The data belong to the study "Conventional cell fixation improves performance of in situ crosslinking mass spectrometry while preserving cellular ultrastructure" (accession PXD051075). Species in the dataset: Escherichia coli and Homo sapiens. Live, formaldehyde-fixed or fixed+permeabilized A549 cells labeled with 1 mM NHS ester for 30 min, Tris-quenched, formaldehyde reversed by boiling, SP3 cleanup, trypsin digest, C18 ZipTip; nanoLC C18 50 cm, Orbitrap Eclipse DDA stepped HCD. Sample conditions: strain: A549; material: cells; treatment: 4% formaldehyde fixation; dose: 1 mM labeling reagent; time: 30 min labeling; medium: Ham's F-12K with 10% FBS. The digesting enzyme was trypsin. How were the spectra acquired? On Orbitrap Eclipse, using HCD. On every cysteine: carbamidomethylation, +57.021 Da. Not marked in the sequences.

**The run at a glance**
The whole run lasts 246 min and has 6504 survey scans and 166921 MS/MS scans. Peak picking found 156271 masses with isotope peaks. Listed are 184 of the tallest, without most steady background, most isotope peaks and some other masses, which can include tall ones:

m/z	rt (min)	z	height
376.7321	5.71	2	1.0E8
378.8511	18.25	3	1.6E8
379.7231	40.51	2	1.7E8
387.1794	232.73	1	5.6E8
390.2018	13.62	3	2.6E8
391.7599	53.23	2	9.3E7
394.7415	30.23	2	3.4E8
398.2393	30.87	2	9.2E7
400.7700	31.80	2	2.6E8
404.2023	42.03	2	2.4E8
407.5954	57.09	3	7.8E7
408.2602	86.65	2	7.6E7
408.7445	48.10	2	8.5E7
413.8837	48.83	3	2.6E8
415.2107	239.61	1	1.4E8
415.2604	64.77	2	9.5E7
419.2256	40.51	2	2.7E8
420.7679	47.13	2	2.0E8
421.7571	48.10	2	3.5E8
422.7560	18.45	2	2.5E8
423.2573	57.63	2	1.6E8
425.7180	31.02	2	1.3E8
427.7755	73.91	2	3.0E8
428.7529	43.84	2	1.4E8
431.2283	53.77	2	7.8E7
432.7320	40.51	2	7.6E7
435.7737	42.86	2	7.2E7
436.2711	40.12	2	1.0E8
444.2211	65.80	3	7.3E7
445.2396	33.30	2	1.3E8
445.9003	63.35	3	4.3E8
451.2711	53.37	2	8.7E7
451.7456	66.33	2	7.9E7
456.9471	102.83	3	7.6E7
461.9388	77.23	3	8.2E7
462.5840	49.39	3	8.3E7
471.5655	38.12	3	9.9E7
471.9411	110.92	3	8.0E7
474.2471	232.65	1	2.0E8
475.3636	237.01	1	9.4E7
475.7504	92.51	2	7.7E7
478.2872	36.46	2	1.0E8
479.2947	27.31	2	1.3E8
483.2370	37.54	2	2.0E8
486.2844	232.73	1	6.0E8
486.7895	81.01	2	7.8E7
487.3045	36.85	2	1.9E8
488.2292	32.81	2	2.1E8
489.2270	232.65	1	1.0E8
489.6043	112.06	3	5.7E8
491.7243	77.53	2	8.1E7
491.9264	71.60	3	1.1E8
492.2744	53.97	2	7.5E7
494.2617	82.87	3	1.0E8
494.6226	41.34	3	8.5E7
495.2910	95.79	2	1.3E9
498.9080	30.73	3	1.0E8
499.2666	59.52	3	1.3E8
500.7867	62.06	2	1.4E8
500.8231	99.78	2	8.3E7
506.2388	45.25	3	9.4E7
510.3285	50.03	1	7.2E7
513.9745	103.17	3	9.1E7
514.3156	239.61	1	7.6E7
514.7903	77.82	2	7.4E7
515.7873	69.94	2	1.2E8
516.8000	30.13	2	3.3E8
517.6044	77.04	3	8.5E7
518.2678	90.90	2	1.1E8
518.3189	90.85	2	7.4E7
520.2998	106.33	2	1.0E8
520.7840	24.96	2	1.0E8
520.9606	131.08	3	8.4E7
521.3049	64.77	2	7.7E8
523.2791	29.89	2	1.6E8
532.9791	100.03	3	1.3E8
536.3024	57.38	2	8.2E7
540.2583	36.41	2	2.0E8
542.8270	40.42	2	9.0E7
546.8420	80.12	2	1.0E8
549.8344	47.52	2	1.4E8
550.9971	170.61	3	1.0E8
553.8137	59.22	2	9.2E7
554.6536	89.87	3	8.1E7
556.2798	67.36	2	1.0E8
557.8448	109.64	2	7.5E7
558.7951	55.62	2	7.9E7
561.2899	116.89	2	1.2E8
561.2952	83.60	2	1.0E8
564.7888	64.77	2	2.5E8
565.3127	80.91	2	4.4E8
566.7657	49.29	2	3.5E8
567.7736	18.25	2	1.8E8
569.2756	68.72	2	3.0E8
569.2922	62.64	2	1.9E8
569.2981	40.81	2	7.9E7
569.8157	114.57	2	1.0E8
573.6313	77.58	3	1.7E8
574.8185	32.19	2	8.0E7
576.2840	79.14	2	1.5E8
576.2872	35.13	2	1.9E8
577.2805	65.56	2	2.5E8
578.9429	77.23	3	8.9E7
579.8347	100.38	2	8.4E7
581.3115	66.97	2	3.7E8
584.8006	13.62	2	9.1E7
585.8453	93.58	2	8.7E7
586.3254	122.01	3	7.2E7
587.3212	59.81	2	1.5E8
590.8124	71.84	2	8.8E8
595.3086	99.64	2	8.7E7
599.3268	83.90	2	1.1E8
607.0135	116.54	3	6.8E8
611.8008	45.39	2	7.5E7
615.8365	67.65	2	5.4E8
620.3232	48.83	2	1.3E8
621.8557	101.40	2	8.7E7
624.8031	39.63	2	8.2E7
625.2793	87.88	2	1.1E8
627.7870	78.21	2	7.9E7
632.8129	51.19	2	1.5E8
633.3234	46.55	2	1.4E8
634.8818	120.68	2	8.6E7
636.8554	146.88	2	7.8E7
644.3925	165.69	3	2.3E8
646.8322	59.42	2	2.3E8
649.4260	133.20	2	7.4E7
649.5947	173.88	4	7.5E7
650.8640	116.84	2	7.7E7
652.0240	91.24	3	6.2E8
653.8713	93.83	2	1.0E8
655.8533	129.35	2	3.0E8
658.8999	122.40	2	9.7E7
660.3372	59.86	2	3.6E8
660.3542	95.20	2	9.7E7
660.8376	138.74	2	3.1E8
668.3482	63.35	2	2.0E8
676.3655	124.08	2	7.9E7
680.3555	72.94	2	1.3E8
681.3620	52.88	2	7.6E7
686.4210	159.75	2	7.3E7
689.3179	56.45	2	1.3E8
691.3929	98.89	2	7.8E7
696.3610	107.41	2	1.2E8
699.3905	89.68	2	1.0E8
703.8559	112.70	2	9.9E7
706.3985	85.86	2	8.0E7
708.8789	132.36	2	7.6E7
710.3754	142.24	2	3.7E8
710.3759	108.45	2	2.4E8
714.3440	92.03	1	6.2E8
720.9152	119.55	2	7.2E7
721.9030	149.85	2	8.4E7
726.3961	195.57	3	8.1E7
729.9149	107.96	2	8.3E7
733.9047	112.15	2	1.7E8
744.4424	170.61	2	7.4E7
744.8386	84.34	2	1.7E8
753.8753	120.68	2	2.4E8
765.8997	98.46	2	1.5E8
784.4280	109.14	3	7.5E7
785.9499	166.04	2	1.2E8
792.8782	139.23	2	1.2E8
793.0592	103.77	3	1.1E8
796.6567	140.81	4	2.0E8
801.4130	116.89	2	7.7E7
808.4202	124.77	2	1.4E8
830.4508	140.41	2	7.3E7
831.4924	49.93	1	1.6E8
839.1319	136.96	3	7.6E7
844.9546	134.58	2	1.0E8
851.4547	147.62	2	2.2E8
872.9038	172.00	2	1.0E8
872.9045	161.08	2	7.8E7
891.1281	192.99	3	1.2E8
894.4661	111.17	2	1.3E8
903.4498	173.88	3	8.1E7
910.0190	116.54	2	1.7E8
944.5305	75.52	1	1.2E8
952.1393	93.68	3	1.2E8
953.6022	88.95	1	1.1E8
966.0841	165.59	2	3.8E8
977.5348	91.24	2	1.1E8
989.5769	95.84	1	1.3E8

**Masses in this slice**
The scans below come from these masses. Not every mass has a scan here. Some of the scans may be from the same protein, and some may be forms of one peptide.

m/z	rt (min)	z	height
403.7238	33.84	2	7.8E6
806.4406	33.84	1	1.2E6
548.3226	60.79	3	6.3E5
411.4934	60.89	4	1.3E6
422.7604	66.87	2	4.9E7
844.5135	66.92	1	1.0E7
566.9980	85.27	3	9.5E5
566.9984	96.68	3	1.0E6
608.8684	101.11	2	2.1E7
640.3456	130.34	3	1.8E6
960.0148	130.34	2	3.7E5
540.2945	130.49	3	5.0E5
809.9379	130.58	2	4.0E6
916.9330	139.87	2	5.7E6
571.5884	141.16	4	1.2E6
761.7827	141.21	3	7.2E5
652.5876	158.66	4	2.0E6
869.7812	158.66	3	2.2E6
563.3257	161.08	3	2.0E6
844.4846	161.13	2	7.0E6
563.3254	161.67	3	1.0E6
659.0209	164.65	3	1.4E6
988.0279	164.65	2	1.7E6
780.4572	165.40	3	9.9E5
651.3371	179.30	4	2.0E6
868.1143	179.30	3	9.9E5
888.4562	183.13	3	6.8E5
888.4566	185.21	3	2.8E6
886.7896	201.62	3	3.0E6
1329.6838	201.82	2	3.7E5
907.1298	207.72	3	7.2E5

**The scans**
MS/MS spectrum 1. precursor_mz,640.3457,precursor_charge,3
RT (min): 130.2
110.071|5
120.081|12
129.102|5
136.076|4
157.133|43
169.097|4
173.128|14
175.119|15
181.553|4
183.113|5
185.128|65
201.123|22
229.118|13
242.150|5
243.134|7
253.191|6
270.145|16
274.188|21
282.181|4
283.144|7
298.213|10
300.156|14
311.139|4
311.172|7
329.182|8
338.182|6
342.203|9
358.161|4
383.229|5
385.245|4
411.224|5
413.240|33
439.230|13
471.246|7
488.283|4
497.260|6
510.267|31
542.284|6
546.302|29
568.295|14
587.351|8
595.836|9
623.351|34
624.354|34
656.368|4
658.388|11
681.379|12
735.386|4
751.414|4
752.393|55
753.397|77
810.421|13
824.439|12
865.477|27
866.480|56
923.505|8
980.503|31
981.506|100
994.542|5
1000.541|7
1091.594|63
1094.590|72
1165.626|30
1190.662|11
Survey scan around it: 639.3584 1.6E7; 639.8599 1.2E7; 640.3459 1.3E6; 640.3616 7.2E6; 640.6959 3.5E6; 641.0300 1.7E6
Rank 1: TGISDVFAKNDLAVVDVR (0.90)
Interpreted peaks: imm F (120.08) | y1 (175.12) | y2 (274.19) | y4 (488.28) | y5 (587.35) | y6 (658.39) | y15^2 (824.44) | y9 (1000.54)
Likely also present: LALDIEIATYR (2+), giving b2 (185.13) | b3 (298.21) | y2 (338.18) | b4 (413.24) | y3 (439.23) | y4 (510.27) | y5 (623.35) | y6 (752.39) | y7 (865.48) | y8 (980.50)

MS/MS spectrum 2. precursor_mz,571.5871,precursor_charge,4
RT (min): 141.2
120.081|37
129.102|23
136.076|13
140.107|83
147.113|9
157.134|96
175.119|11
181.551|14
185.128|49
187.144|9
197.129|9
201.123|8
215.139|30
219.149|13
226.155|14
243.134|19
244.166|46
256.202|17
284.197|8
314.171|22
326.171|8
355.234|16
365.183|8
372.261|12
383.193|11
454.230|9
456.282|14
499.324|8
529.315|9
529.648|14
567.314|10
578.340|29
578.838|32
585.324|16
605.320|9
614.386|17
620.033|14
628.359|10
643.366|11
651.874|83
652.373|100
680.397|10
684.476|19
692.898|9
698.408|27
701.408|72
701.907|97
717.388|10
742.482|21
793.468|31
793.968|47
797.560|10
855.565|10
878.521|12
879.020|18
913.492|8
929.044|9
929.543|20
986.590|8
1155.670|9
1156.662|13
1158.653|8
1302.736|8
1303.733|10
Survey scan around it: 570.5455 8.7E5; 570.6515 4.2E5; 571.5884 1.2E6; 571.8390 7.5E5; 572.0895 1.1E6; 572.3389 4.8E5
Rank 1: ALELTGLK(prop)VFGNEIKLEKPK (0.90)
Interpreted peaks: imm F (120.08) | y1-H2O (129.10) | y1 (147.11) | a2 (157.13) | b2 (185.13) | internal LT-CO (187.14) | internal LT-H2O (197.13) | internal LT (215.14) | y2-H2O (226.16) | internal LE (243.13) | y2 (244.17) | internal K(prop)V-CO (256.20) | internal K(prop)V (284.20) | b3 (314.17) | y3-NH3 (355.23) | y3 (372.26) | internal TGLK(prop) (456.28) | internal KLEK (499.32) | y13^3 (529.32) | y13^3 13C (529.65) | b6-H2O (567.31) | y10^2 (578.34) | y10^2 13C (578.84) | b6 (585.32) | y5 (614.39) | y11-NH3^2 (643.37) | y11^2 (651.87) | y11^2 13C (652.37) | b7-H2O (680.40) | y12-NH3^2 (692.90) | b7 (698.41) | y12^2 (701.41) | y12^2 13C (701.91) | y6 (742.48) | y13^2 (793.47) | y13^2 13C (793.97) | y7 (855.57) | y15^2 (878.52) | y15^2 13C (879.02) | y16^2 (929.04) | y16^2 13C (929.54) | y10 (1155.67) | y11 (1302.74) | y11 13C (1303.73)

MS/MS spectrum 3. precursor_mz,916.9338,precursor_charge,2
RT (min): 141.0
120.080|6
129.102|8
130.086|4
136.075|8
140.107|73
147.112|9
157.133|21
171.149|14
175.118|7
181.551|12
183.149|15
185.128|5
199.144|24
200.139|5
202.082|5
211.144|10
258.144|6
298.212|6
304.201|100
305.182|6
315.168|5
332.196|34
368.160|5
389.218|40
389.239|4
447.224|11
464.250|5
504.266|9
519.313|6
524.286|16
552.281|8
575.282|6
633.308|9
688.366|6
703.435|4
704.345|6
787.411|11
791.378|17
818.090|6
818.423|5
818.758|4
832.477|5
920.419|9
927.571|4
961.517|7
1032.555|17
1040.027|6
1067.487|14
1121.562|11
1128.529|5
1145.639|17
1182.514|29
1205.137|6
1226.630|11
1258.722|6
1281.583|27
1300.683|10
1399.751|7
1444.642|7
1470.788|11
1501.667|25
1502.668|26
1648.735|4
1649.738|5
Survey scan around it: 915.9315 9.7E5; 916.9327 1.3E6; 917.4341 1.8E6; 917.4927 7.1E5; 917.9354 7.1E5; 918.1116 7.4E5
Rank 1: K(prop)FGYVDFESAEDLEK (0.90)
Interpreted peaks: imm F (120.08) | y1-H2O (129.10) | y1-NH3 (130.09) | imm Y (136.08) | y1 (147.11) | a1 (157.13) | y2-H2O (258.14) | a2 (304.20) | b2-NH3 (315.17) | b2 (332.20) | internal FGY (368.16) | b3 (389.22) | y3 (389.24) | y4 (504.27) | a4 (524.29) | b4 (552.28) | y5 (633.31) | y6 (704.35) | y7 (791.38) | y8 (920.42) | y9 (1067.49) | y10 (1182.51) | y11 (1281.58) | y13 (1501.67) | y13 13C (1502.67) | y14 (1648.74) | y14 13C (1649.74)

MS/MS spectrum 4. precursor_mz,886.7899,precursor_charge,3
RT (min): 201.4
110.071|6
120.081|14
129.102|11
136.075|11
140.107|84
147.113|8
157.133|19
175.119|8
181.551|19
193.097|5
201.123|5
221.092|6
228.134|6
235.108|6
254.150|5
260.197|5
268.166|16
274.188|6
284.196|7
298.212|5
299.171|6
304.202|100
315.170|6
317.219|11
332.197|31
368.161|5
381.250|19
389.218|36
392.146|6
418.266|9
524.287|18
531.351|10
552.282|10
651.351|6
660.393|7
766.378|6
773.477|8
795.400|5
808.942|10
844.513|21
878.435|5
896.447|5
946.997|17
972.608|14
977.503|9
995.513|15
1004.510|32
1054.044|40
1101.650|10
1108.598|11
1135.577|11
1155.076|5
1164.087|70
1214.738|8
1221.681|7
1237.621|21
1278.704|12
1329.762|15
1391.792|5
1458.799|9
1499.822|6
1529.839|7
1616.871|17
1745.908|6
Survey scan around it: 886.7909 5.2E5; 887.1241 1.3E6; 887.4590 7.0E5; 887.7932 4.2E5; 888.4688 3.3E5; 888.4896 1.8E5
Relative to scan 3, the neutral mass is about 825.49 Da heavier. The peaks in common include that scan's b2, b3, b4 and y1. Shifted by that mass: that scan's y3 to 1214.74 (y11 here), y4 to 1329.76 (y12 here), y5 to 1458.80 (y13 here), y6 to 1529.84 (y14 here), y7 to 1616.87 (y15 here).
Rank 1: K(prop)FGYVDFESAEDLEKALELTGLK (0.90)
Interpreted peaks: imm F (120.08) | y1-H2O (129.10) | imm Y (136.08) | y1 (147.11) | a1 (157.13) | internal GY-CO (193.10) | y4-NH3^2 (201.12) | internal GY (221.09) | y2 (260.20) | a2 (304.20) | b2-NH3 (315.17) | y3 (317.22) | b2 (332.20) | internal FGY (368.16) | b3 (389.22) | internal DFE (392.15) | y4 (418.27) | a4 (524.29) | y5 (531.35) | b4 (552.28) | b5 (651.35) | y6 (660.39) | b6 (766.38) | y7 (773.48) | y15^2 (808.94) | y8 (844.51) | y17^2 (947.00) | y9 (972.61) | y18-H2O^2 (995.51) | y18^2 (1004.51) | y19^2 (1054.04) | y10 (1101.65) | y20^2 (1135.58) | y21-H2O^2 (1155.08) | y21^2 (1164.09) | y11 (1214.74) | y22^2 (1237.62) | y12 (1329.76) | y13 (1458.80) | y14 (1529.84) | y15 (1616.87) | y16 (1745.91)

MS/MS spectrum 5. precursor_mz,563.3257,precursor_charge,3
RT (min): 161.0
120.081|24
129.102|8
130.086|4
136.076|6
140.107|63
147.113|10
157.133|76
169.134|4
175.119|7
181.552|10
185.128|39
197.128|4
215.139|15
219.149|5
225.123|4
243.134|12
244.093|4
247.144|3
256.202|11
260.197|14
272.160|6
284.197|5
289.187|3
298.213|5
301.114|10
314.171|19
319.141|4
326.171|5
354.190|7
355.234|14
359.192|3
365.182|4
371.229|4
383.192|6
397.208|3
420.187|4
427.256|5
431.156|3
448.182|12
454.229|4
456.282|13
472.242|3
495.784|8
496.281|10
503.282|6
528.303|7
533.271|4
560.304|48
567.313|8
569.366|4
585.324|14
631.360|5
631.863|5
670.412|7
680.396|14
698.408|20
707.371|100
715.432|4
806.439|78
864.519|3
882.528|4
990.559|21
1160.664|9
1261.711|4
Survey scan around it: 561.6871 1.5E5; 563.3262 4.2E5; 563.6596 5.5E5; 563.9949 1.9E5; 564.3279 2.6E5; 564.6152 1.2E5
Compared with scan 2, the neutral mass is about 595.36 Da lighter. The peaks in common include scan 2's b2, b3, b6, b7 and y1. Shifted by that mass, divided by the ion's charge: that scan's y7 to 260.20 (y2 here), y10 to 560.30 (y5 here), y11 to 707.37 (y6 here), y11^2 to 354.19 (y6^2 here), y13^2 to 495.78 (y8^2 here).
Rank 1: ALELTGLK(prop)VFGNEIK (0.90)
Interpreted peaks: imm F (120.08) | y1-H2O (129.10) | y1-NH3 (130.09) | y1 (147.11) | a2 (157.13) | b2 (185.13) | internal LT-H2O (197.13) | internal LT (215.14) | internal VF-CO (219.15) | internal LE-H2O (225.12) | internal LE (243.13) | internal NE (244.09) | internal VF (247.14) | internal K(prop)V-CO (256.20) | y2 (260.20) | internal LTG (272.16) | internal K(prop)V (284.20) | internal LK(prop) (298.21) | internal GNE (301.11) | b3 (314.17) | internal FGN (319.14) | y6^2 (354.19) | internal GLK(prop) (355.23) | y3-H2O (371.23) | b4 (427.26) | internal FGNE (448.18) | internal TGLK(prop) (456.28) | y8^2 (495.78) | y4 (503.28) | b5 (528.30) | y5 (560.30) | b6-H2O (567.31) | b6 (585.32) | y11^2 (631.36) | y11^2 13C (631.86) | a7 (670.41) | b7-H2O (680.40) | b7 (698.41) | y6 (707.37) | y7 (806.44) | b8-H2O (864.52) | b8 (882.53) | y8 (990.56) | y10 (1160.66) | y11 (1261.71)

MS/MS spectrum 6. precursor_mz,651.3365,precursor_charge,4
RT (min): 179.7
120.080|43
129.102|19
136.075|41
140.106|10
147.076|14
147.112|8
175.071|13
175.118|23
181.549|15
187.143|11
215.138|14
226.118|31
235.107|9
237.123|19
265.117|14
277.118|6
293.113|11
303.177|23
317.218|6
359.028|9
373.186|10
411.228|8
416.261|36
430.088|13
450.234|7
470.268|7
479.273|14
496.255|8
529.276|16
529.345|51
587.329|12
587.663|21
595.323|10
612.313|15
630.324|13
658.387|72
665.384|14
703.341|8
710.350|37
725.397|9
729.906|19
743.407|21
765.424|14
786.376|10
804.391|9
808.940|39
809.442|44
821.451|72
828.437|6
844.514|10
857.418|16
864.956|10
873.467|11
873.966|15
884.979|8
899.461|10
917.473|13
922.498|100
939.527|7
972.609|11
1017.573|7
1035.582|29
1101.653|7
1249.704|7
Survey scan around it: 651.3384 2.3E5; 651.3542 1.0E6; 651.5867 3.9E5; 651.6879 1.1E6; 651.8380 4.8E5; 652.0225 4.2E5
Compared with scan 4, the neutral mass is about 56.03 Da lighter. Recurring here: that scan's y1, y3, y8, y9, y10 and y15^2. Moved by the same mass: scan 4's b4 to 496.26, b5 to 595.32, b6 to 710.35.
Rank 1: KFGYVDFESAEDLEKALELTGLK (0.99)
Interpreted peaks: imm F (120.08) | y1-H2O (129.10) | imm Y (136.08) | y1 (147.11) | y3 (317.22) | b4 (496.26) | b5 (595.32) | y12^2 (665.38) | b6 (710.35) | y13^2 (729.91) | y14^2 (765.42) | y15^2 (808.94) | y15^2 13C (809.44) | y8 (844.51) | b7 (857.42) | y16-NH3^2 (864.96) | y16^2 (873.47) | y16^2 13C (873.97) | y9 (972.61) | y10 (1101.65)

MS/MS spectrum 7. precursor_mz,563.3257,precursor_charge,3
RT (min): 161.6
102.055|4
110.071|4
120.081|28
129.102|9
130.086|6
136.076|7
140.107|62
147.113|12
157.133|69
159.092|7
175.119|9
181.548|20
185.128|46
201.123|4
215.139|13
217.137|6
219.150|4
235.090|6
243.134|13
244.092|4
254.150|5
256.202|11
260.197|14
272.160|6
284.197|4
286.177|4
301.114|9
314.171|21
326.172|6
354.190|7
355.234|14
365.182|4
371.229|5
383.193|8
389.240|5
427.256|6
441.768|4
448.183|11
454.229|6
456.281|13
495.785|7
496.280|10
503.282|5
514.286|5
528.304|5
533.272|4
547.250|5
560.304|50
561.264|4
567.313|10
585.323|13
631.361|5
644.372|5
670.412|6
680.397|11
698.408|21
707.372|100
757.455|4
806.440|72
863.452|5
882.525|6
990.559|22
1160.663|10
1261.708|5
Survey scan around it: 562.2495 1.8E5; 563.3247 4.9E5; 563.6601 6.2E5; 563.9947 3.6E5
The same precursor as scan 5. The peaks in common include that scan's y6, y6^2, y7, y8, y8^2, y10, y11 and y11^2.
Rank 1: ALELTGLK(prop)VFGNEIK (0.90)
Interpreted peaks: imm E (102.06) | imm F (120.08) | y1-H2O (129.10) | y1-NH3 (130.09) | y1 (147.11) | a2 (157.13) | b2 (185.13) | internal LT (215.14) | internal LE (243.13) | internal NE (244.09) | internal LTG-H2O (254.15) | internal K(prop)V-CO (256.20) | y2 (260.20) | internal LTG (272.16) | internal K(prop)V (284.20) | a3 (286.18) | internal GNE (301.11) | b3 (314.17) | y6^2 (354.19) | internal GLK(prop) (355.23) | y3-H2O (371.23) | y3 (389.24) | b4 (427.26) | b8^2 (441.77) | internal FGNE (448.18) | internal TGLK(prop) (456.28) | y8^2 (495.79) | y4 (503.28) | b5 (528.30) | y5 (560.30) | b6-H2O (567.31) | b6 (585.32) | y11^2 (631.36) | a7 (670.41) | b7-H2O (680.40) | b7 (698.41) | y6 (707.37) | y7 (806.44) | b8 (882.53) | y8 (990.56) | y10 (1160.66) | y11 (1261.71)

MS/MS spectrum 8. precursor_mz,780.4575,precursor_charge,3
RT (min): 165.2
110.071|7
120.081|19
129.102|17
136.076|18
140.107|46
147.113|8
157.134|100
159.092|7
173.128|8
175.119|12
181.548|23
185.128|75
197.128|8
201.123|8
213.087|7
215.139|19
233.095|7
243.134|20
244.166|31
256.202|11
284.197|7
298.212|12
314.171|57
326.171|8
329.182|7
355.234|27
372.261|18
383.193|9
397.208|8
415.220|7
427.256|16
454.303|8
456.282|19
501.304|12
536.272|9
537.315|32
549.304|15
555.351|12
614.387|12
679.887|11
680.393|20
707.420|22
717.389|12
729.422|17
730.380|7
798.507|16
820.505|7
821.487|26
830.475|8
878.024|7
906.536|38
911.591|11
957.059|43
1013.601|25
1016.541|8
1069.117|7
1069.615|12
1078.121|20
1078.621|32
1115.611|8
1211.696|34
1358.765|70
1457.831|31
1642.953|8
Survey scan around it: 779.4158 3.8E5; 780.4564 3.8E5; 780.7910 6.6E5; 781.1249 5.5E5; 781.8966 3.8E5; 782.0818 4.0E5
Relative to scan 2, the neutral mass is about 56.03 Da heavier. Recurring here: scan 2's b2, b3, y1, y2, y3 and y5. Shifted by that mass, divided by the ion's charge: scan 2's y6 to 798.51, y7 to 911.59, y10 to 1211.70, y11 to 1358.77, y11^2 to 679.89.
Rank 1: ALELTGLK(prop)VFGNEIK(prop)LEKPK (0.90)
Interpreted peaks: imm F (120.08) | y1-H2O (129.10) | y1 (147.11) | a2 (157.13) | b2 (185.13) | internal LT-H2O (197.13) | internal LT (215.14) | internal LE (243.13) | y2 (244.17) | internal K(prop)V-CO (256.20) | internal K(prop)V (284.20) | internal LK(prop) (298.21) | b3 (314.17) | y3-NH3 (355.23) | y3 (372.26) | b4 (427.26) | internal GLK(prop)V (454.30) | internal TGLK(prop) (456.28) | y4 (501.30) | internal K(prop)LEK (555.35) | y5 (614.39) | y11^2 (679.89) | b7-H2O (680.39) | y12^2 (729.42) | y6 (798.51) | y13^2 (821.49) | y14^2 (878.02) | y15^2 (906.54) | y7 (911.59) | y16^2 (957.06) | y17^2 (1013.60) | y18-H2O^2 (1069.12) | y18-NH3^2 (1069.62) | y18^2 (1078.12) | y18^2 13C (1078.62) | y10 (1211.70) | y11 (1358.77) | y12 (1457.83)

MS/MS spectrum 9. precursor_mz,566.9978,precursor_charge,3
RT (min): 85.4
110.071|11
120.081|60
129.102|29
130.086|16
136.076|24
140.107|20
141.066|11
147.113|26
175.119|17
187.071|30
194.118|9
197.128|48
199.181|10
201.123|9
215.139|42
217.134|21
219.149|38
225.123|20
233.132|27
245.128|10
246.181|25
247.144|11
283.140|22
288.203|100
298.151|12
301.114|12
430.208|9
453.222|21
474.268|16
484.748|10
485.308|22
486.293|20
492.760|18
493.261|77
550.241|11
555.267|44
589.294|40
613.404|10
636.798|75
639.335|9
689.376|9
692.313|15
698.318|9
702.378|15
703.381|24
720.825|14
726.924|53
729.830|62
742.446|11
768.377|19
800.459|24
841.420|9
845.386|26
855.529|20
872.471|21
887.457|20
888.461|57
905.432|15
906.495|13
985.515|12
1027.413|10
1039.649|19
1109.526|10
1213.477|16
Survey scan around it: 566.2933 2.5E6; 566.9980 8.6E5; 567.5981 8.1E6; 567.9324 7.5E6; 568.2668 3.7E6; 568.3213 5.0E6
Rank 1: VFGNEIK(prop)LEKPK(prop)GK (0.90)
Interpreted peaks: imm F (120.08) | y1-H2O (129.10) | y1-NH3 (130.09) | y1 (147.11) | a2 (219.15) | b2 (247.14) | internal GNE (301.11) | y4 (485.31) | y5 (613.40) | y12^2 (726.92) | y6 (742.45) | y13^2 (800.46) | y7 (855.53) | y8 (1039.65)

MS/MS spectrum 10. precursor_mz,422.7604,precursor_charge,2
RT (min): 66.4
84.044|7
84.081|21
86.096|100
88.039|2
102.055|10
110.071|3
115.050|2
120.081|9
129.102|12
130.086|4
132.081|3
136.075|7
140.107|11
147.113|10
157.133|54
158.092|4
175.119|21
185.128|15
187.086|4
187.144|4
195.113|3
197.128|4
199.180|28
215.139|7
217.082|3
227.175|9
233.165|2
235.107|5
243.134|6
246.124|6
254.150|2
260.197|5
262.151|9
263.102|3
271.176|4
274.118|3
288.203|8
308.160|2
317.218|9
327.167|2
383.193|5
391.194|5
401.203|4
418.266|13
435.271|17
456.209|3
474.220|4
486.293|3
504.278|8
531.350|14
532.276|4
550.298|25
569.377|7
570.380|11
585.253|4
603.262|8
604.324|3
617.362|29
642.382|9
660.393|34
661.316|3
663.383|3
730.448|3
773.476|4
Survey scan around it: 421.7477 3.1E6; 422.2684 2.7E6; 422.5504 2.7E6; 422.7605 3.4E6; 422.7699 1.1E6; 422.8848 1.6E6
Compared with scan 5, this peptide measures about 843.45 Da lighter. The peaks in common include that scan's b2, y1 and y2. Shifted by that mass: that scan's y10 to 317.22 (y3 here), y11 to 418.27 (y4 here).
Rank 1: ALELTGLK (0.99)
Interpreted peaks: imm E-H2O (84.04) | imm K-NH3 (84.08) | imm L/I (86.10) | imm E (102.06) | y1-H2O (129.10) | y1-NH3 (130.09) | y1 (147.11) | a2 (157.13) | b2 (185.13) | internal LT-CO (187.14) | internal LT-H2O (197.13) | internal LT (215.14) | internal LE (243.13) | y2 (260.20) | y3 (317.22) | internal ELTG (401.20) | y4 (418.27) | y5 (531.35) | y6-H2O (642.38) | y6 (660.39) | y7 (773.48)
Likely also present: KSEEEIDFLR (3+), giving y1 (175.12) | y2 (288.20) | y3 (435.27) | b4 (474.22) | y4 (550.30) | b5 (603.26) | y5 (663.38)

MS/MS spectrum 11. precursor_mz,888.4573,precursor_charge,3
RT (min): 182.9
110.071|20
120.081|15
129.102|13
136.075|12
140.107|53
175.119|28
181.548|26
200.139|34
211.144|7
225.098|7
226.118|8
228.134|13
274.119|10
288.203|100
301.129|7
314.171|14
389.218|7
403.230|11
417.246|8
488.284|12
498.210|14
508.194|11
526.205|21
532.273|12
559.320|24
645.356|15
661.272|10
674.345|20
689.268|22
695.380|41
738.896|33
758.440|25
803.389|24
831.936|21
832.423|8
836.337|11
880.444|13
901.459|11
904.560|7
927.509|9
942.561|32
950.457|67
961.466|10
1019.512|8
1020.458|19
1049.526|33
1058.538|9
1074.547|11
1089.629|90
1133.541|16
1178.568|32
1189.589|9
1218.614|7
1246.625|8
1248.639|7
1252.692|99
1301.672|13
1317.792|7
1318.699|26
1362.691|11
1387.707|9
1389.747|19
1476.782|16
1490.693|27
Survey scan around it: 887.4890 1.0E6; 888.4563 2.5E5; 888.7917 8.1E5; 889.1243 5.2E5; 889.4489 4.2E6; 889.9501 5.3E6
Rank 1: NLPYKVTQDELK(prop)EVFEDAAEIR (0.85)
Interpreted peaks: imm F (120.08) | imm Y (136.08) | y1 (175.12) | a2 (200.14) | b2 (228.13) | y2 (288.20) | internal AEI (314.17) | internal PYK (389.22) | y3 (417.25) | y4 (488.28) | y5 (559.32) | y6 (674.35) | y7 (803.39) | y8 (950.46) | y9 (1049.53) | y10 (1178.57) | y20^2 (1218.61) | b11 (1301.67) | y11 (1362.69)

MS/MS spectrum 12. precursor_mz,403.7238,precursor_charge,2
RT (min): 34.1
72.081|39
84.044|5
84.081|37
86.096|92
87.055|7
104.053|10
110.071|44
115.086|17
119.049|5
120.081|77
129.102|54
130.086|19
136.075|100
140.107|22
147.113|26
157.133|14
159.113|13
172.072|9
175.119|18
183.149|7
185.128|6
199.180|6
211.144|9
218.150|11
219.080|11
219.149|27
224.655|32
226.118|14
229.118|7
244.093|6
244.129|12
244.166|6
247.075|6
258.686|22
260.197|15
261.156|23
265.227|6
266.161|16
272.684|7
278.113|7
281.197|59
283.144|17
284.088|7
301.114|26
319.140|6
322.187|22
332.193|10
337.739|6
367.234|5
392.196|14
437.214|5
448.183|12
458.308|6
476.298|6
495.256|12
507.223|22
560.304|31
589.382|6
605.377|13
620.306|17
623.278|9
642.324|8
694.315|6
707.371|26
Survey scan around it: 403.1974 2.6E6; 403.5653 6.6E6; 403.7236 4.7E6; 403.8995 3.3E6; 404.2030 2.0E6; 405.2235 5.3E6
Relative to scan 5, this peptide measures about 881.52 Da lighter. Shared peaks include that scan's y1, y2, y5 and y6.
Rank 1: VFGNEIK (0.90)
Interpreted peaks: imm V (72.08) | imm E-H2O (84.04) | imm K-NH3 (84.08) | imm L/I (86.10) | imm N (87.06) | imm F (120.08) | y1-H2O (129.10) | y1-NH3 (130.09) | y1 (147.11) | a2 (219.15) | y2 (260.20) | internal GNE (301.11) | internal FGN (319.14) | internal FGNE (448.18) | y5 (560.30) | b6-H2O (642.32) | y6 (707.37)
Likely also present: HKPLLIDMNK (3+), giving y2 (261.16) | b2 (266.16) | y3 (392.20) | b4 (476.30) | y4 (507.22) | b5 (589.38) | y5 (620.31)

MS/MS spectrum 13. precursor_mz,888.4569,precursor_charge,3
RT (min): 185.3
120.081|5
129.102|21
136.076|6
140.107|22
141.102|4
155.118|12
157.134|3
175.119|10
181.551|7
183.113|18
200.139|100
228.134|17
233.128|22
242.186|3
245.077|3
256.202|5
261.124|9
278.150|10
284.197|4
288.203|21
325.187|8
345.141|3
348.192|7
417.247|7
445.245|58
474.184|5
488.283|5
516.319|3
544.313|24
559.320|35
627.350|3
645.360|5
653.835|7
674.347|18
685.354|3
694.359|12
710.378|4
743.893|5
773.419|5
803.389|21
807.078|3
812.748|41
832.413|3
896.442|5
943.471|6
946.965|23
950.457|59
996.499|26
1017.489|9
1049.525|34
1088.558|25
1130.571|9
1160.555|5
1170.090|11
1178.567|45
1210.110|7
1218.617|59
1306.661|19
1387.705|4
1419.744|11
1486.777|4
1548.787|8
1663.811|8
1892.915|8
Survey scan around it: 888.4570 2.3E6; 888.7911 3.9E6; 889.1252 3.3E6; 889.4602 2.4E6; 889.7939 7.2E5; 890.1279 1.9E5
The same precursor as scan 11, but 2 min later. A modification may sit on another residue here, which would move the fragments between the two sites. Shared peaks include that scan's y4, y5, y6, y7, y8, y9, y10 and y20^2.
Rank 1: NLPYK(prop)VTQDELKEVFEDAAEIR (0.90)
Interpreted peaks: imm F (120.08) | imm Y (136.08) | y1 (175.12) | a2 (200.14) | b2 (228.13) | internal PY-CO (233.13) | internal LK (242.19) | internal DE (245.08) | internal K(prop)V-CO (256.20) | internal PY (261.12) | internal K(prop)V (284.20) | y2 (288.20) | b3 (325.19) | internal TQD (345.14) | internal YK(prop) (348.19) | y3 (417.25) | internal PYK(prop) (445.25) | internal TQDE (474.18) | y4 (488.28) | internal PYK(prop)V (544.31) | y5 (559.32) | internal PYK(prop)VT (645.36) | y11^2 (653.84) | y6 (674.35) | y12^2 (710.38) | internal PYK(prop)VTQ (773.42) | y7 (803.39) | y20^3 (812.75) | y14^2 (832.41) | y15^2 (896.44) | y16^2 (946.97) | y8 (950.46) | y17^2 (996.50) | y9 (1049.53) | y10-H2O (1160.56) | y19^2 (1170.09) | y10 (1178.57) | y20-NH3^2 (1210.11) | y20^2 (1218.62) | y11 (1306.66) | y12 (1419.74) | y13 (1548.79) | y14 (1663.81) | y16 (1892.92)

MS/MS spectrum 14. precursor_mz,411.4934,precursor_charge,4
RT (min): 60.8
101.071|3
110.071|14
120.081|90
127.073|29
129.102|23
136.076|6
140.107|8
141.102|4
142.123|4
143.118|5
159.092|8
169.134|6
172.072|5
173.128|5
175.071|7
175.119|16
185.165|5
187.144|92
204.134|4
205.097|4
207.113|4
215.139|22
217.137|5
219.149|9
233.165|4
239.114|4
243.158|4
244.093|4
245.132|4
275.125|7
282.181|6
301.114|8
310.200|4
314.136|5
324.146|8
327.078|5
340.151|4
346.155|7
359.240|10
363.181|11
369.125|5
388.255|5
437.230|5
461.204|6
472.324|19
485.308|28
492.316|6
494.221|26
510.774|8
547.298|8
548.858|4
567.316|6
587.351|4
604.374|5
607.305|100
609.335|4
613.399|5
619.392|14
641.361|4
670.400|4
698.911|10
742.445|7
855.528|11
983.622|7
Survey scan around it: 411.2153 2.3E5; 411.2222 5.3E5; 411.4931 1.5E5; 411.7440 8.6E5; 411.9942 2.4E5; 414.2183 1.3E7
Relative to scan 9, the neutral mass is about 56.03 Da lighter. Shared peaks include scan 9's y4, y5, y6 and y7. Shifted by that mass, divided by the ion's charge: scan 9's y8 to 983.62, y12^2 to 698.91.
Rank 1: VFGNEIKLEKPK(prop)GK (0.90)
Interpreted peaks: imm F (120.08) | y1-H2O (129.10) | y2 (204.13) | a2 (219.15) | y4^2 (243.16) | internal GNE (301.11) | y3 (388.26) | y4 (485.31) | y8^2 (492.32) | y9^2 (548.86) | y10-H2O^2 (604.37) | y5 (613.40) | y11^2 (670.40) | y12^2 (698.91) | y6 (742.45) | y7 (855.53) | y8 (983.62)

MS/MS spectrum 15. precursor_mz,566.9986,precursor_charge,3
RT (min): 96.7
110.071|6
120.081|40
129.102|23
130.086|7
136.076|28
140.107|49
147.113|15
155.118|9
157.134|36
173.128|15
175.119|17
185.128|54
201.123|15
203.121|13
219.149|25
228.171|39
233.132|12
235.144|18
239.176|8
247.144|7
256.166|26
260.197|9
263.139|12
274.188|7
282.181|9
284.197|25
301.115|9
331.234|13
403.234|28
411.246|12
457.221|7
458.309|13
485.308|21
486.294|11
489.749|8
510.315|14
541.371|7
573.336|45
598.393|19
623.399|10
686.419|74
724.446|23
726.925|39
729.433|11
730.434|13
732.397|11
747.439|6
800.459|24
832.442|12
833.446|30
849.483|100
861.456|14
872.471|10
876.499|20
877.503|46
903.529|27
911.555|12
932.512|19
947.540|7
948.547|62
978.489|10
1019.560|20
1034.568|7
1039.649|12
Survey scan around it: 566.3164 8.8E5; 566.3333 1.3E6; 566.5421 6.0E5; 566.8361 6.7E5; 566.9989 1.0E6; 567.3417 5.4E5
Rank 1: VFGNEIKLEK(prop)PK(prop)GK (0.35)
Interpreted peaks: imm F (120.08) | y1-H2O (129.10) | y1-NH3 (130.09) | y1 (147.11) | a2 (219.15) | b2 (247.14) | y4 (485.31) | y12^2 (726.93) | y13^2 (800.46) | y7 (911.56) | y8 (1039.65)

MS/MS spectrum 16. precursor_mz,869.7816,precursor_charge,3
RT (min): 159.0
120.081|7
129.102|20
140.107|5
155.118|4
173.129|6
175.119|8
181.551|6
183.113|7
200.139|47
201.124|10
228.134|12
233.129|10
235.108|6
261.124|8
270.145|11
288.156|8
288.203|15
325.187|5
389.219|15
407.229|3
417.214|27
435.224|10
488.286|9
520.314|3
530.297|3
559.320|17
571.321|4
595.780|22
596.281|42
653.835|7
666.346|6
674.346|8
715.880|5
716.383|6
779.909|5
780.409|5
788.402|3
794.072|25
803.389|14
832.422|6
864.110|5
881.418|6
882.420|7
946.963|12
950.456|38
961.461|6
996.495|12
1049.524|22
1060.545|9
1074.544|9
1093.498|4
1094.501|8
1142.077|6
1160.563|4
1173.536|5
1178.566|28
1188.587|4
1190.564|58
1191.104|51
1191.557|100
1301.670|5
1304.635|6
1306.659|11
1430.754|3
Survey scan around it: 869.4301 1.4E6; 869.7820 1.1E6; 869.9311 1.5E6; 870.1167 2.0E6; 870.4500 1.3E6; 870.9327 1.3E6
Against scan 13, this peptide measures about 56.03 Da lighter. Shared peaks include that scan's y7, y8, y9, y10, y11, y11^2, y16^2 and y17^2. Shifted by that mass, divided by the ion's charge: that scan's y19^2 to 1142.08, y20^3 to 794.07.
Rank 1: NLPYKVTQDELKEVFEDAAEIR (0.99)
Interpreted peaks: imm F (120.08) | y1 (175.12) | a2 (200.14) | b2 (228.13) | y2 (288.20) | b3 (325.19) | internal PYK (389.22) | y4 (488.29) | y5 (559.32) | y11^2 (653.84) | y6 (674.35) | b13^2 (779.91) | b13^2 13C (780.41) | y20^3 (794.07) | y7 (803.39) | prec-NH3^3 (864.11) | y16^2 (946.96) | y8 (950.46) | y17^2 (996.50) | y9 (1049.52) | y19^2 (1142.08) | b20^2 (1160.56) | y10 (1178.57) | b10 (1188.59) | b11 (1301.67) | y11 (1306.66)
Likely also present: SISFIPPDGEFELMR (2+), giving b2 (201.12) | b3 (288.16) | b4 (435.22) | y7 (881.42) | y9 (1093.50) | b11 (1190.56)

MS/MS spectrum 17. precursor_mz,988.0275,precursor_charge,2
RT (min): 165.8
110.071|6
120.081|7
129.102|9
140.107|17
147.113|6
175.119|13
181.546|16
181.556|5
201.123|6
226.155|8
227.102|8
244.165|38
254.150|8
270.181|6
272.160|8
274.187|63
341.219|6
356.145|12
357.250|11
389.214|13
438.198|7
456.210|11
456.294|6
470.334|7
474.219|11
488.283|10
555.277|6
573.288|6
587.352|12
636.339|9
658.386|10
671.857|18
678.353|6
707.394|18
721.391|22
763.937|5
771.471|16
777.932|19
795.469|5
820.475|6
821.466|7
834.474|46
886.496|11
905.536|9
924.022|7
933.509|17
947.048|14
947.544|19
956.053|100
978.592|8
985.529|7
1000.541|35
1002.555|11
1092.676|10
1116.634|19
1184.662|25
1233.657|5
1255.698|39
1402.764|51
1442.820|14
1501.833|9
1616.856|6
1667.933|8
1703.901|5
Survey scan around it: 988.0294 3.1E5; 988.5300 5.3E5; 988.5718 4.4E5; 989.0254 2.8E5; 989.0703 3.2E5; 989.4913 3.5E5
Relative to scan 1, this peptide measures about 56.03 Da heavier. Shared peaks include that scan's y1, y2, y4, y5, y6 and y9.
Rank 1: TGISDVFAK(prop)NDLAVVDVR (0.90)
Interpreted peaks: imm F (120.08) | y1 (175.12) | internal IS (201.12) | a3 (244.17) | b3-H2O (254.15) | internal AVV (270.18) | b3 (272.16) | y2 (274.19) | y3 (389.21) | b5-H2O (456.21) | b5 (474.22) | y4 (488.28) | b6-H2O (555.28) | b6 (573.29) | y5 (587.35) | y6 (658.39) | y7 (771.47) | y8 (886.50) | y9 (1000.54) | y10 (1184.66) | y11 (1255.70) | y12 (1402.76) | y13 (1501.83) | y14 (1616.86) | y15 (1703.90)

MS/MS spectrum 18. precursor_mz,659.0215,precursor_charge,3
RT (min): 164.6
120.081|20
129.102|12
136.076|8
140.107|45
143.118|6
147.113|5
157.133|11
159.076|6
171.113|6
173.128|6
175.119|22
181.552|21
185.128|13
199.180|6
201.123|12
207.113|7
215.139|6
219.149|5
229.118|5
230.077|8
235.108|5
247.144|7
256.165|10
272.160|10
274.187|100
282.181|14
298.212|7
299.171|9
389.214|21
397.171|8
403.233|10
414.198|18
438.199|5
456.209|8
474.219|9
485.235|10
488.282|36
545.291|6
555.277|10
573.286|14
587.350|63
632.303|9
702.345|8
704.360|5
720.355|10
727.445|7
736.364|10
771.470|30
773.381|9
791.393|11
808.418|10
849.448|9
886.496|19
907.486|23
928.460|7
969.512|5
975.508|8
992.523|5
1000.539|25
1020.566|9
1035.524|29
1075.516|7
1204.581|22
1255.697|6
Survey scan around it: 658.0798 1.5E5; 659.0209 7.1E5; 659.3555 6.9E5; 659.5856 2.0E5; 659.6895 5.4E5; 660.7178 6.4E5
The same neutral mass as scan 17, at another charge. The peaks in common include that scan's y2, y3, y4, y5, y7, y8, y9 and y11.
Rank 1: TGISDVFAK(prop)NDLAVVDVR (0.90)
Interpreted peaks: imm F (120.08) | internal GI-CO (143.12) | internal LA-CO (157.13) | b2 (159.08) | internal GI (171.11) | internal IS-CO (173.13) | y1 (175.12) | internal LA (185.13) | internal IS (201.12) | internal VF-CO (219.15) | internal DL (229.12) | internal ND (230.08) | internal VF (247.14) | internal AK(prop) (256.17) | b3 (272.16) | y2 (274.19) | internal K(prop)N (299.17) | y3 (389.21) | internal FAK(prop) (403.23) | internal K(prop)ND (414.20) | b5-H2O (456.21) | b5 (474.22) | internal AK(prop)ND (485.24) | y4 (488.28) | a6 (545.29) | b6-H2O (555.28) | b6 (573.29) | y5 (587.35) | b7-H2O (702.35) | b7 (720.36) | y7 (771.47) | b8-H2O (773.38) | b8 (791.39) | y8 (886.50) | b9 (975.51) | y9 (1000.54) | b11 (1204.58) | y11 (1255.70)

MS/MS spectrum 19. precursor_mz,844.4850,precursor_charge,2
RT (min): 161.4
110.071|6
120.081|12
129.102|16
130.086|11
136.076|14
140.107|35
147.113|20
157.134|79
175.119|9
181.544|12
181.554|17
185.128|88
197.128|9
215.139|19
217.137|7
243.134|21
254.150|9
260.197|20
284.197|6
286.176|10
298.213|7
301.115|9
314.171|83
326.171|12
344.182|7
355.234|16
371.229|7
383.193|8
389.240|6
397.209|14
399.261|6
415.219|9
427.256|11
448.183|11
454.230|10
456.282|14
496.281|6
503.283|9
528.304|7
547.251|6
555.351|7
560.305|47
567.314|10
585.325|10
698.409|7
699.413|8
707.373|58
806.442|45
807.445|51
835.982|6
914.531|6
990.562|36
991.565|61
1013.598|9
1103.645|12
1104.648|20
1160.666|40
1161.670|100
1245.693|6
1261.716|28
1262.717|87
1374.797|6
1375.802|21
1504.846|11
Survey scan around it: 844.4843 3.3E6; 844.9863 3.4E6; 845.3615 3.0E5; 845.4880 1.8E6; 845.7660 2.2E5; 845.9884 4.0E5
Same neutral mass as scan 5, in a different charge state and at about the same time. Recurring here: that scan's y2, y4, y5, y6, y7, y8, y10 and y11.
Rank 1: ALELTGLK(prop)VFGNEIK (0.90)
Interpreted peaks: imm F (120.08) | y1-H2O (129.10) | y1-NH3 (130.09) | y1 (147.11) | a2 (157.13) | b2 (185.13) | internal LT-H2O (197.13) | internal LT (215.14) | internal LE (243.13) | y2 (260.20) | internal K(prop)V (284.20) | a3 (286.18) | internal LK(prop) (298.21) | internal GNE (301.12) | b3 (314.17) | internal ELT-H2O (326.17) | internal ELT (344.18) | internal GLK(prop) (355.23) | y3-H2O (371.23) | y3 (389.24) | a4 (399.26) | b4 (427.26) | internal FGNE (448.18) | internal TGLK(prop) (456.28) | y4 (503.28) | b5 (528.30) | y5 (560.31) | b6-H2O (567.31) | b6 (585.33) | b7 (698.41) | y6 (707.37) | y7 (806.44) | y8 (990.56) | y9 (1103.65) | y10 (1160.67) | y11 (1261.72) | y12 (1374.80)

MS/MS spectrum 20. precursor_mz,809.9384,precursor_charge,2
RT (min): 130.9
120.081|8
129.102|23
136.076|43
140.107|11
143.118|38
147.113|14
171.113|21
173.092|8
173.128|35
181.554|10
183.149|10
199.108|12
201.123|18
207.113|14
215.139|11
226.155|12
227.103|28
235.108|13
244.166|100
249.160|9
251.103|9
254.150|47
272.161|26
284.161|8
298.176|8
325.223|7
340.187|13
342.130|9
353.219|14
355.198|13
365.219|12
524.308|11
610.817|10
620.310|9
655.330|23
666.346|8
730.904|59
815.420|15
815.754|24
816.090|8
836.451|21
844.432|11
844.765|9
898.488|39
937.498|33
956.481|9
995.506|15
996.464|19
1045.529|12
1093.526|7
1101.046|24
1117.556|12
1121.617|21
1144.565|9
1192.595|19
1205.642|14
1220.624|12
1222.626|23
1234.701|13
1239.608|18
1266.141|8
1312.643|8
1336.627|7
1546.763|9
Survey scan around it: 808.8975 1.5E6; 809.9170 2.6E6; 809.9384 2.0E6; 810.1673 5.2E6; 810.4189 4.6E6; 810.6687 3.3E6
Rank 1: SAPELK(prop)TGISDVFAK (0.90)
Interpreted peaks: imm F (120.08) | y1-H2O (129.10) | y1 (147.11) | y2-NH3 (201.12) | y3 (365.22) | y6 (666.35) | y13^2 (730.90) | y8 (836.45) | y9 (937.50) | y10 (1121.62) | y11 (1234.70)

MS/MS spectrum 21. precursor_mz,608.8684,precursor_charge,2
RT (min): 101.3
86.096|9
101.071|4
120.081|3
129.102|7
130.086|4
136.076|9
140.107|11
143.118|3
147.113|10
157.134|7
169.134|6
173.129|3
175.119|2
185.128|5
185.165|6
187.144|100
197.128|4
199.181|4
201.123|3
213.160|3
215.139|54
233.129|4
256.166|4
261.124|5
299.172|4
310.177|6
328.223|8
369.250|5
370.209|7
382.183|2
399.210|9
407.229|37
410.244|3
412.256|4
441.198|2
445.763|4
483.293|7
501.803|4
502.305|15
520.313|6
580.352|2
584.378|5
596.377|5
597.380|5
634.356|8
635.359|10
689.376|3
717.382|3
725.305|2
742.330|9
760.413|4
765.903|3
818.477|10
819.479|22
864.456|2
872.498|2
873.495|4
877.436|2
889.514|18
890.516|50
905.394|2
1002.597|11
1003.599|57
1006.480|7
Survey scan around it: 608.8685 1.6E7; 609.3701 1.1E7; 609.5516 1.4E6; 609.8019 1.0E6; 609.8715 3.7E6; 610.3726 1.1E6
Rank 1: TLLAK(prop)NLPYK (0.90)
Interpreted peaks: imm L/I (86.10) | y1-H2O (129.10) | y1-NH3 (130.09) | imm Y (136.08) | y1 (147.11) | internal LA-CO (157.13) | internal LA (185.13) | a2 (187.14) | b2-H2O (197.13) | b2 (215.14) | internal PY-CO (233.13) | internal AK(prop) (256.17) | internal PY (261.12) | internal K(prop)N (299.17) | y2 (310.18) | b3 (328.22) | internal LAK(prop) (369.25) | internal AK(prop)N (370.21) | y3 (407.23) | internal K(prop)NL (412.26) | internal LAK(prop)N (483.29) | y8^2 (501.80) | y4-H2O (502.31) | y4 (520.31) | y5 (634.36) | y6 (818.48) | y7 (889.51) | y8 (1002.60)

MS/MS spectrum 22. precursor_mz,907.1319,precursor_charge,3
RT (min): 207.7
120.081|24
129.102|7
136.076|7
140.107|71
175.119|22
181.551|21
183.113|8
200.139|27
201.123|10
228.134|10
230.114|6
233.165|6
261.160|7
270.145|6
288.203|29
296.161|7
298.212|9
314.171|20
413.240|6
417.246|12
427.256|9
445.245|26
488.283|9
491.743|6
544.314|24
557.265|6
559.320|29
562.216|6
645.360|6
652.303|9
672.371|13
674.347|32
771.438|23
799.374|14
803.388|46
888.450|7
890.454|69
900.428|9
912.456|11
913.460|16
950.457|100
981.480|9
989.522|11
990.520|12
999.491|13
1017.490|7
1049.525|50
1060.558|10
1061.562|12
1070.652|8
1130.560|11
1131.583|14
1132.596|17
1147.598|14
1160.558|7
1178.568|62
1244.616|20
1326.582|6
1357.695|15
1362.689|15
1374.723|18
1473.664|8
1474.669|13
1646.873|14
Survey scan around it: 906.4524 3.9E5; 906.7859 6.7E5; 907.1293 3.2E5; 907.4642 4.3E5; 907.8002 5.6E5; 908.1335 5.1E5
Relative to scan 11, the neutral mass is about 56.02 Da heavier. Shared peaks include scan 11's y4, y5, y6, y7, y8, y9, y10 and y11. Moved by the same mass: that scan's b11 to 1357.70.
Rank 1: NLPYK(prop)VTQDELK(prop)EVFEDAAEIR (0.90)
Interpreted peaks: imm F (120.08) | imm Y (136.08) | y1 (175.12) | internal VT-H2O (183.11) | a2 (200.14) | internal VT (201.12) | b2 (228.13) | internal TQ (230.11) | y2 (288.20) | internal K(prop)E-H2O (296.16) | internal LK(prop) (298.21) | internal K(prop)E (314.17) | internal K(prop)EV (413.24) | y3 (417.25) | internal ELK(prop) (427.26) | internal PYK(prop) (445.25) | y4 (488.28) | internal PYK(prop)V (544.31) | y5 (559.32) | internal PYK(prop)VT (645.36) | b5 (672.37) | y6 (674.35) | b6 (771.44) | y7 (803.39) | y8 (950.46) | y9 (1049.53) | y10-H2O (1160.56) | y10 (1178.57) | b10 (1244.62) | b11 (1357.70) | y11 (1362.69)

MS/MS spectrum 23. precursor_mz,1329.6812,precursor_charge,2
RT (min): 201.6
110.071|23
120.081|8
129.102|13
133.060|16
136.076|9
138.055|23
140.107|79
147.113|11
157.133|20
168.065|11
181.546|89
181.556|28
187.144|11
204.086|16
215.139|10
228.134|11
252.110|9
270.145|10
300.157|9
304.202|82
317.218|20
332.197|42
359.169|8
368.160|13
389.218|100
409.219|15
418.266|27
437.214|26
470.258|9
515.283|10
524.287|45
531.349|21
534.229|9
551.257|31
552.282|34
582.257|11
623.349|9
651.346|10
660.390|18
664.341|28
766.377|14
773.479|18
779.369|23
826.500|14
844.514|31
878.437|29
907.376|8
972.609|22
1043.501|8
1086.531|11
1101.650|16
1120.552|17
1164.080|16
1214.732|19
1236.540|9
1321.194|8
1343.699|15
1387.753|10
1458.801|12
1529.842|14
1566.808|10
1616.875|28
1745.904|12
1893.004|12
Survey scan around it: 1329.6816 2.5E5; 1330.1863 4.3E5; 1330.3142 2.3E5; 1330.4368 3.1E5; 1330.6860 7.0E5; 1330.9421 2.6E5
Same neutral mass as scan 4, in a different charge state and at about the same time. Shared peaks include that scan's y9, y10, y11, y13, y14, y15, y16 and y21^2.
Rank 1: K(prop)FGYVDFESAEDLEKALELTGLK (0.90)
Interpreted peaks: imm F (120.08) | y1-H2O (129.10) | imm Y (136.08) | y1 (147.11) | a1 (157.13) | internal LT-CO (187.14) | internal LT (215.14) | a2 (304.20) | y3 (317.22) | b2 (332.20) | internal FGY (368.16) | b3 (389.22) | y4 (418.27) | a4 (524.29) | y5 (531.35) | b4 (552.28) | b5 (651.35) | y6 (660.39) | b6 (766.38) | y7 (773.48) | y8-H2O (826.50) | y8 (844.51) | y9 (972.61) | y10 (1101.65) | y21^2 (1164.08) | y11 (1214.73) | y13 (1458.80) | y14 (1529.84) | y15 (1616.88) | y16 (1745.90)

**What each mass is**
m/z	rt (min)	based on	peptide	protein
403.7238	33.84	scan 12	VFGNEIK	NCL
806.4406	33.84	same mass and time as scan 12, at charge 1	VFGNEIK	NCL
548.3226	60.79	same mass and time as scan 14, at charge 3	VFGNEIKLEKPK(prop)GK	NCL
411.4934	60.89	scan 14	VFGNEIKLEKPK(prop)GK	NCL
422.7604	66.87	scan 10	ALELTGLK	NCL
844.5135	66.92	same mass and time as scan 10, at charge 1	ALELTGLK	NCL
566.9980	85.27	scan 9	VFGNEIK(prop)LEKPK(prop)GK	NCL
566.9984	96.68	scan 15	VFGNEIKLEK(prop)PK(prop)GK (only a guess)	NCL, if the peptide is right
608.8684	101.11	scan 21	TLLAK(prop)NLPYK	NCL
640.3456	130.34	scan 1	TGISDVFAKNDLAVVDVR	NCL
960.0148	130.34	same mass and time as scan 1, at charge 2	TGISDVFAKNDLAVVDVR	NCL
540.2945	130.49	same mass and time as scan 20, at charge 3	SAPELK(prop)TGISDVFAK	NCL
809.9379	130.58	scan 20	SAPELK(prop)TGISDVFAK	NCL
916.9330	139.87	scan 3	K(prop)FGYVDFESAEDLEK	NCL
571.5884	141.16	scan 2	ALELTGLK(prop)VFGNEIKLEKPK	NCL
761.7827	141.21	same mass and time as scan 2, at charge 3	ALELTGLK(prop)VFGNEIKLEKPK	NCL
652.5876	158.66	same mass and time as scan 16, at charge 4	NLPYKVTQDELKEVFEDAAEIR	NCL
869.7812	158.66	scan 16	NLPYKVTQDELKEVFEDAAEIR	NCL
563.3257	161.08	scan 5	ALELTGLK(prop)VFGNEIK	NCL
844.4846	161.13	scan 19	ALELTGLK(prop)VFGNEIK	NCL
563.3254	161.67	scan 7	ALELTGLK(prop)VFGNEIK	NCL
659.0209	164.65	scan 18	TGISDVFAK(prop)NDLAVVDVR	NCL
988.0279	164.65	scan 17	TGISDVFAK(prop)NDLAVVDVR	NCL
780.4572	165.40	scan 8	ALELTGLK(prop)VFGNEIK(prop)LEKPK	NCL
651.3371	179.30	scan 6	KFGYVDFESAEDLEKALELTGLK	NCL
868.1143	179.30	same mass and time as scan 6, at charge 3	KFGYVDFESAEDLEKALELTGLK	NCL
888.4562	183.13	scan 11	NLPYKVTQDELK(prop)EVFEDAAEIR	NCL
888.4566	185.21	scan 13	NLPYK(prop)VTQDELKEVFEDAAEIR	NCL
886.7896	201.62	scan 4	K(prop)FGYVDFESAEDLEKALELTGLK	NCL
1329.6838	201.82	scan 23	K(prop)FGYVDFESAEDLEKALELTGLK	NCL
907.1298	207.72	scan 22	NLPYK(prop)VTQDELK(prop)EVFEDAAEIR	NCL

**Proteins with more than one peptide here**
- Scans 1, 2, 3, 4, 5, 6, 7, 8, 9, 10, 11, 12, 13, 14, 16, 17, 18, 19, 20, 21, 22 and 23: 11 peptides of Nucleolin (NCL, P19338). These scans cover residues 319-342, 348-384 and 394-420 of its 710 residues. Scan 15 may belong here too.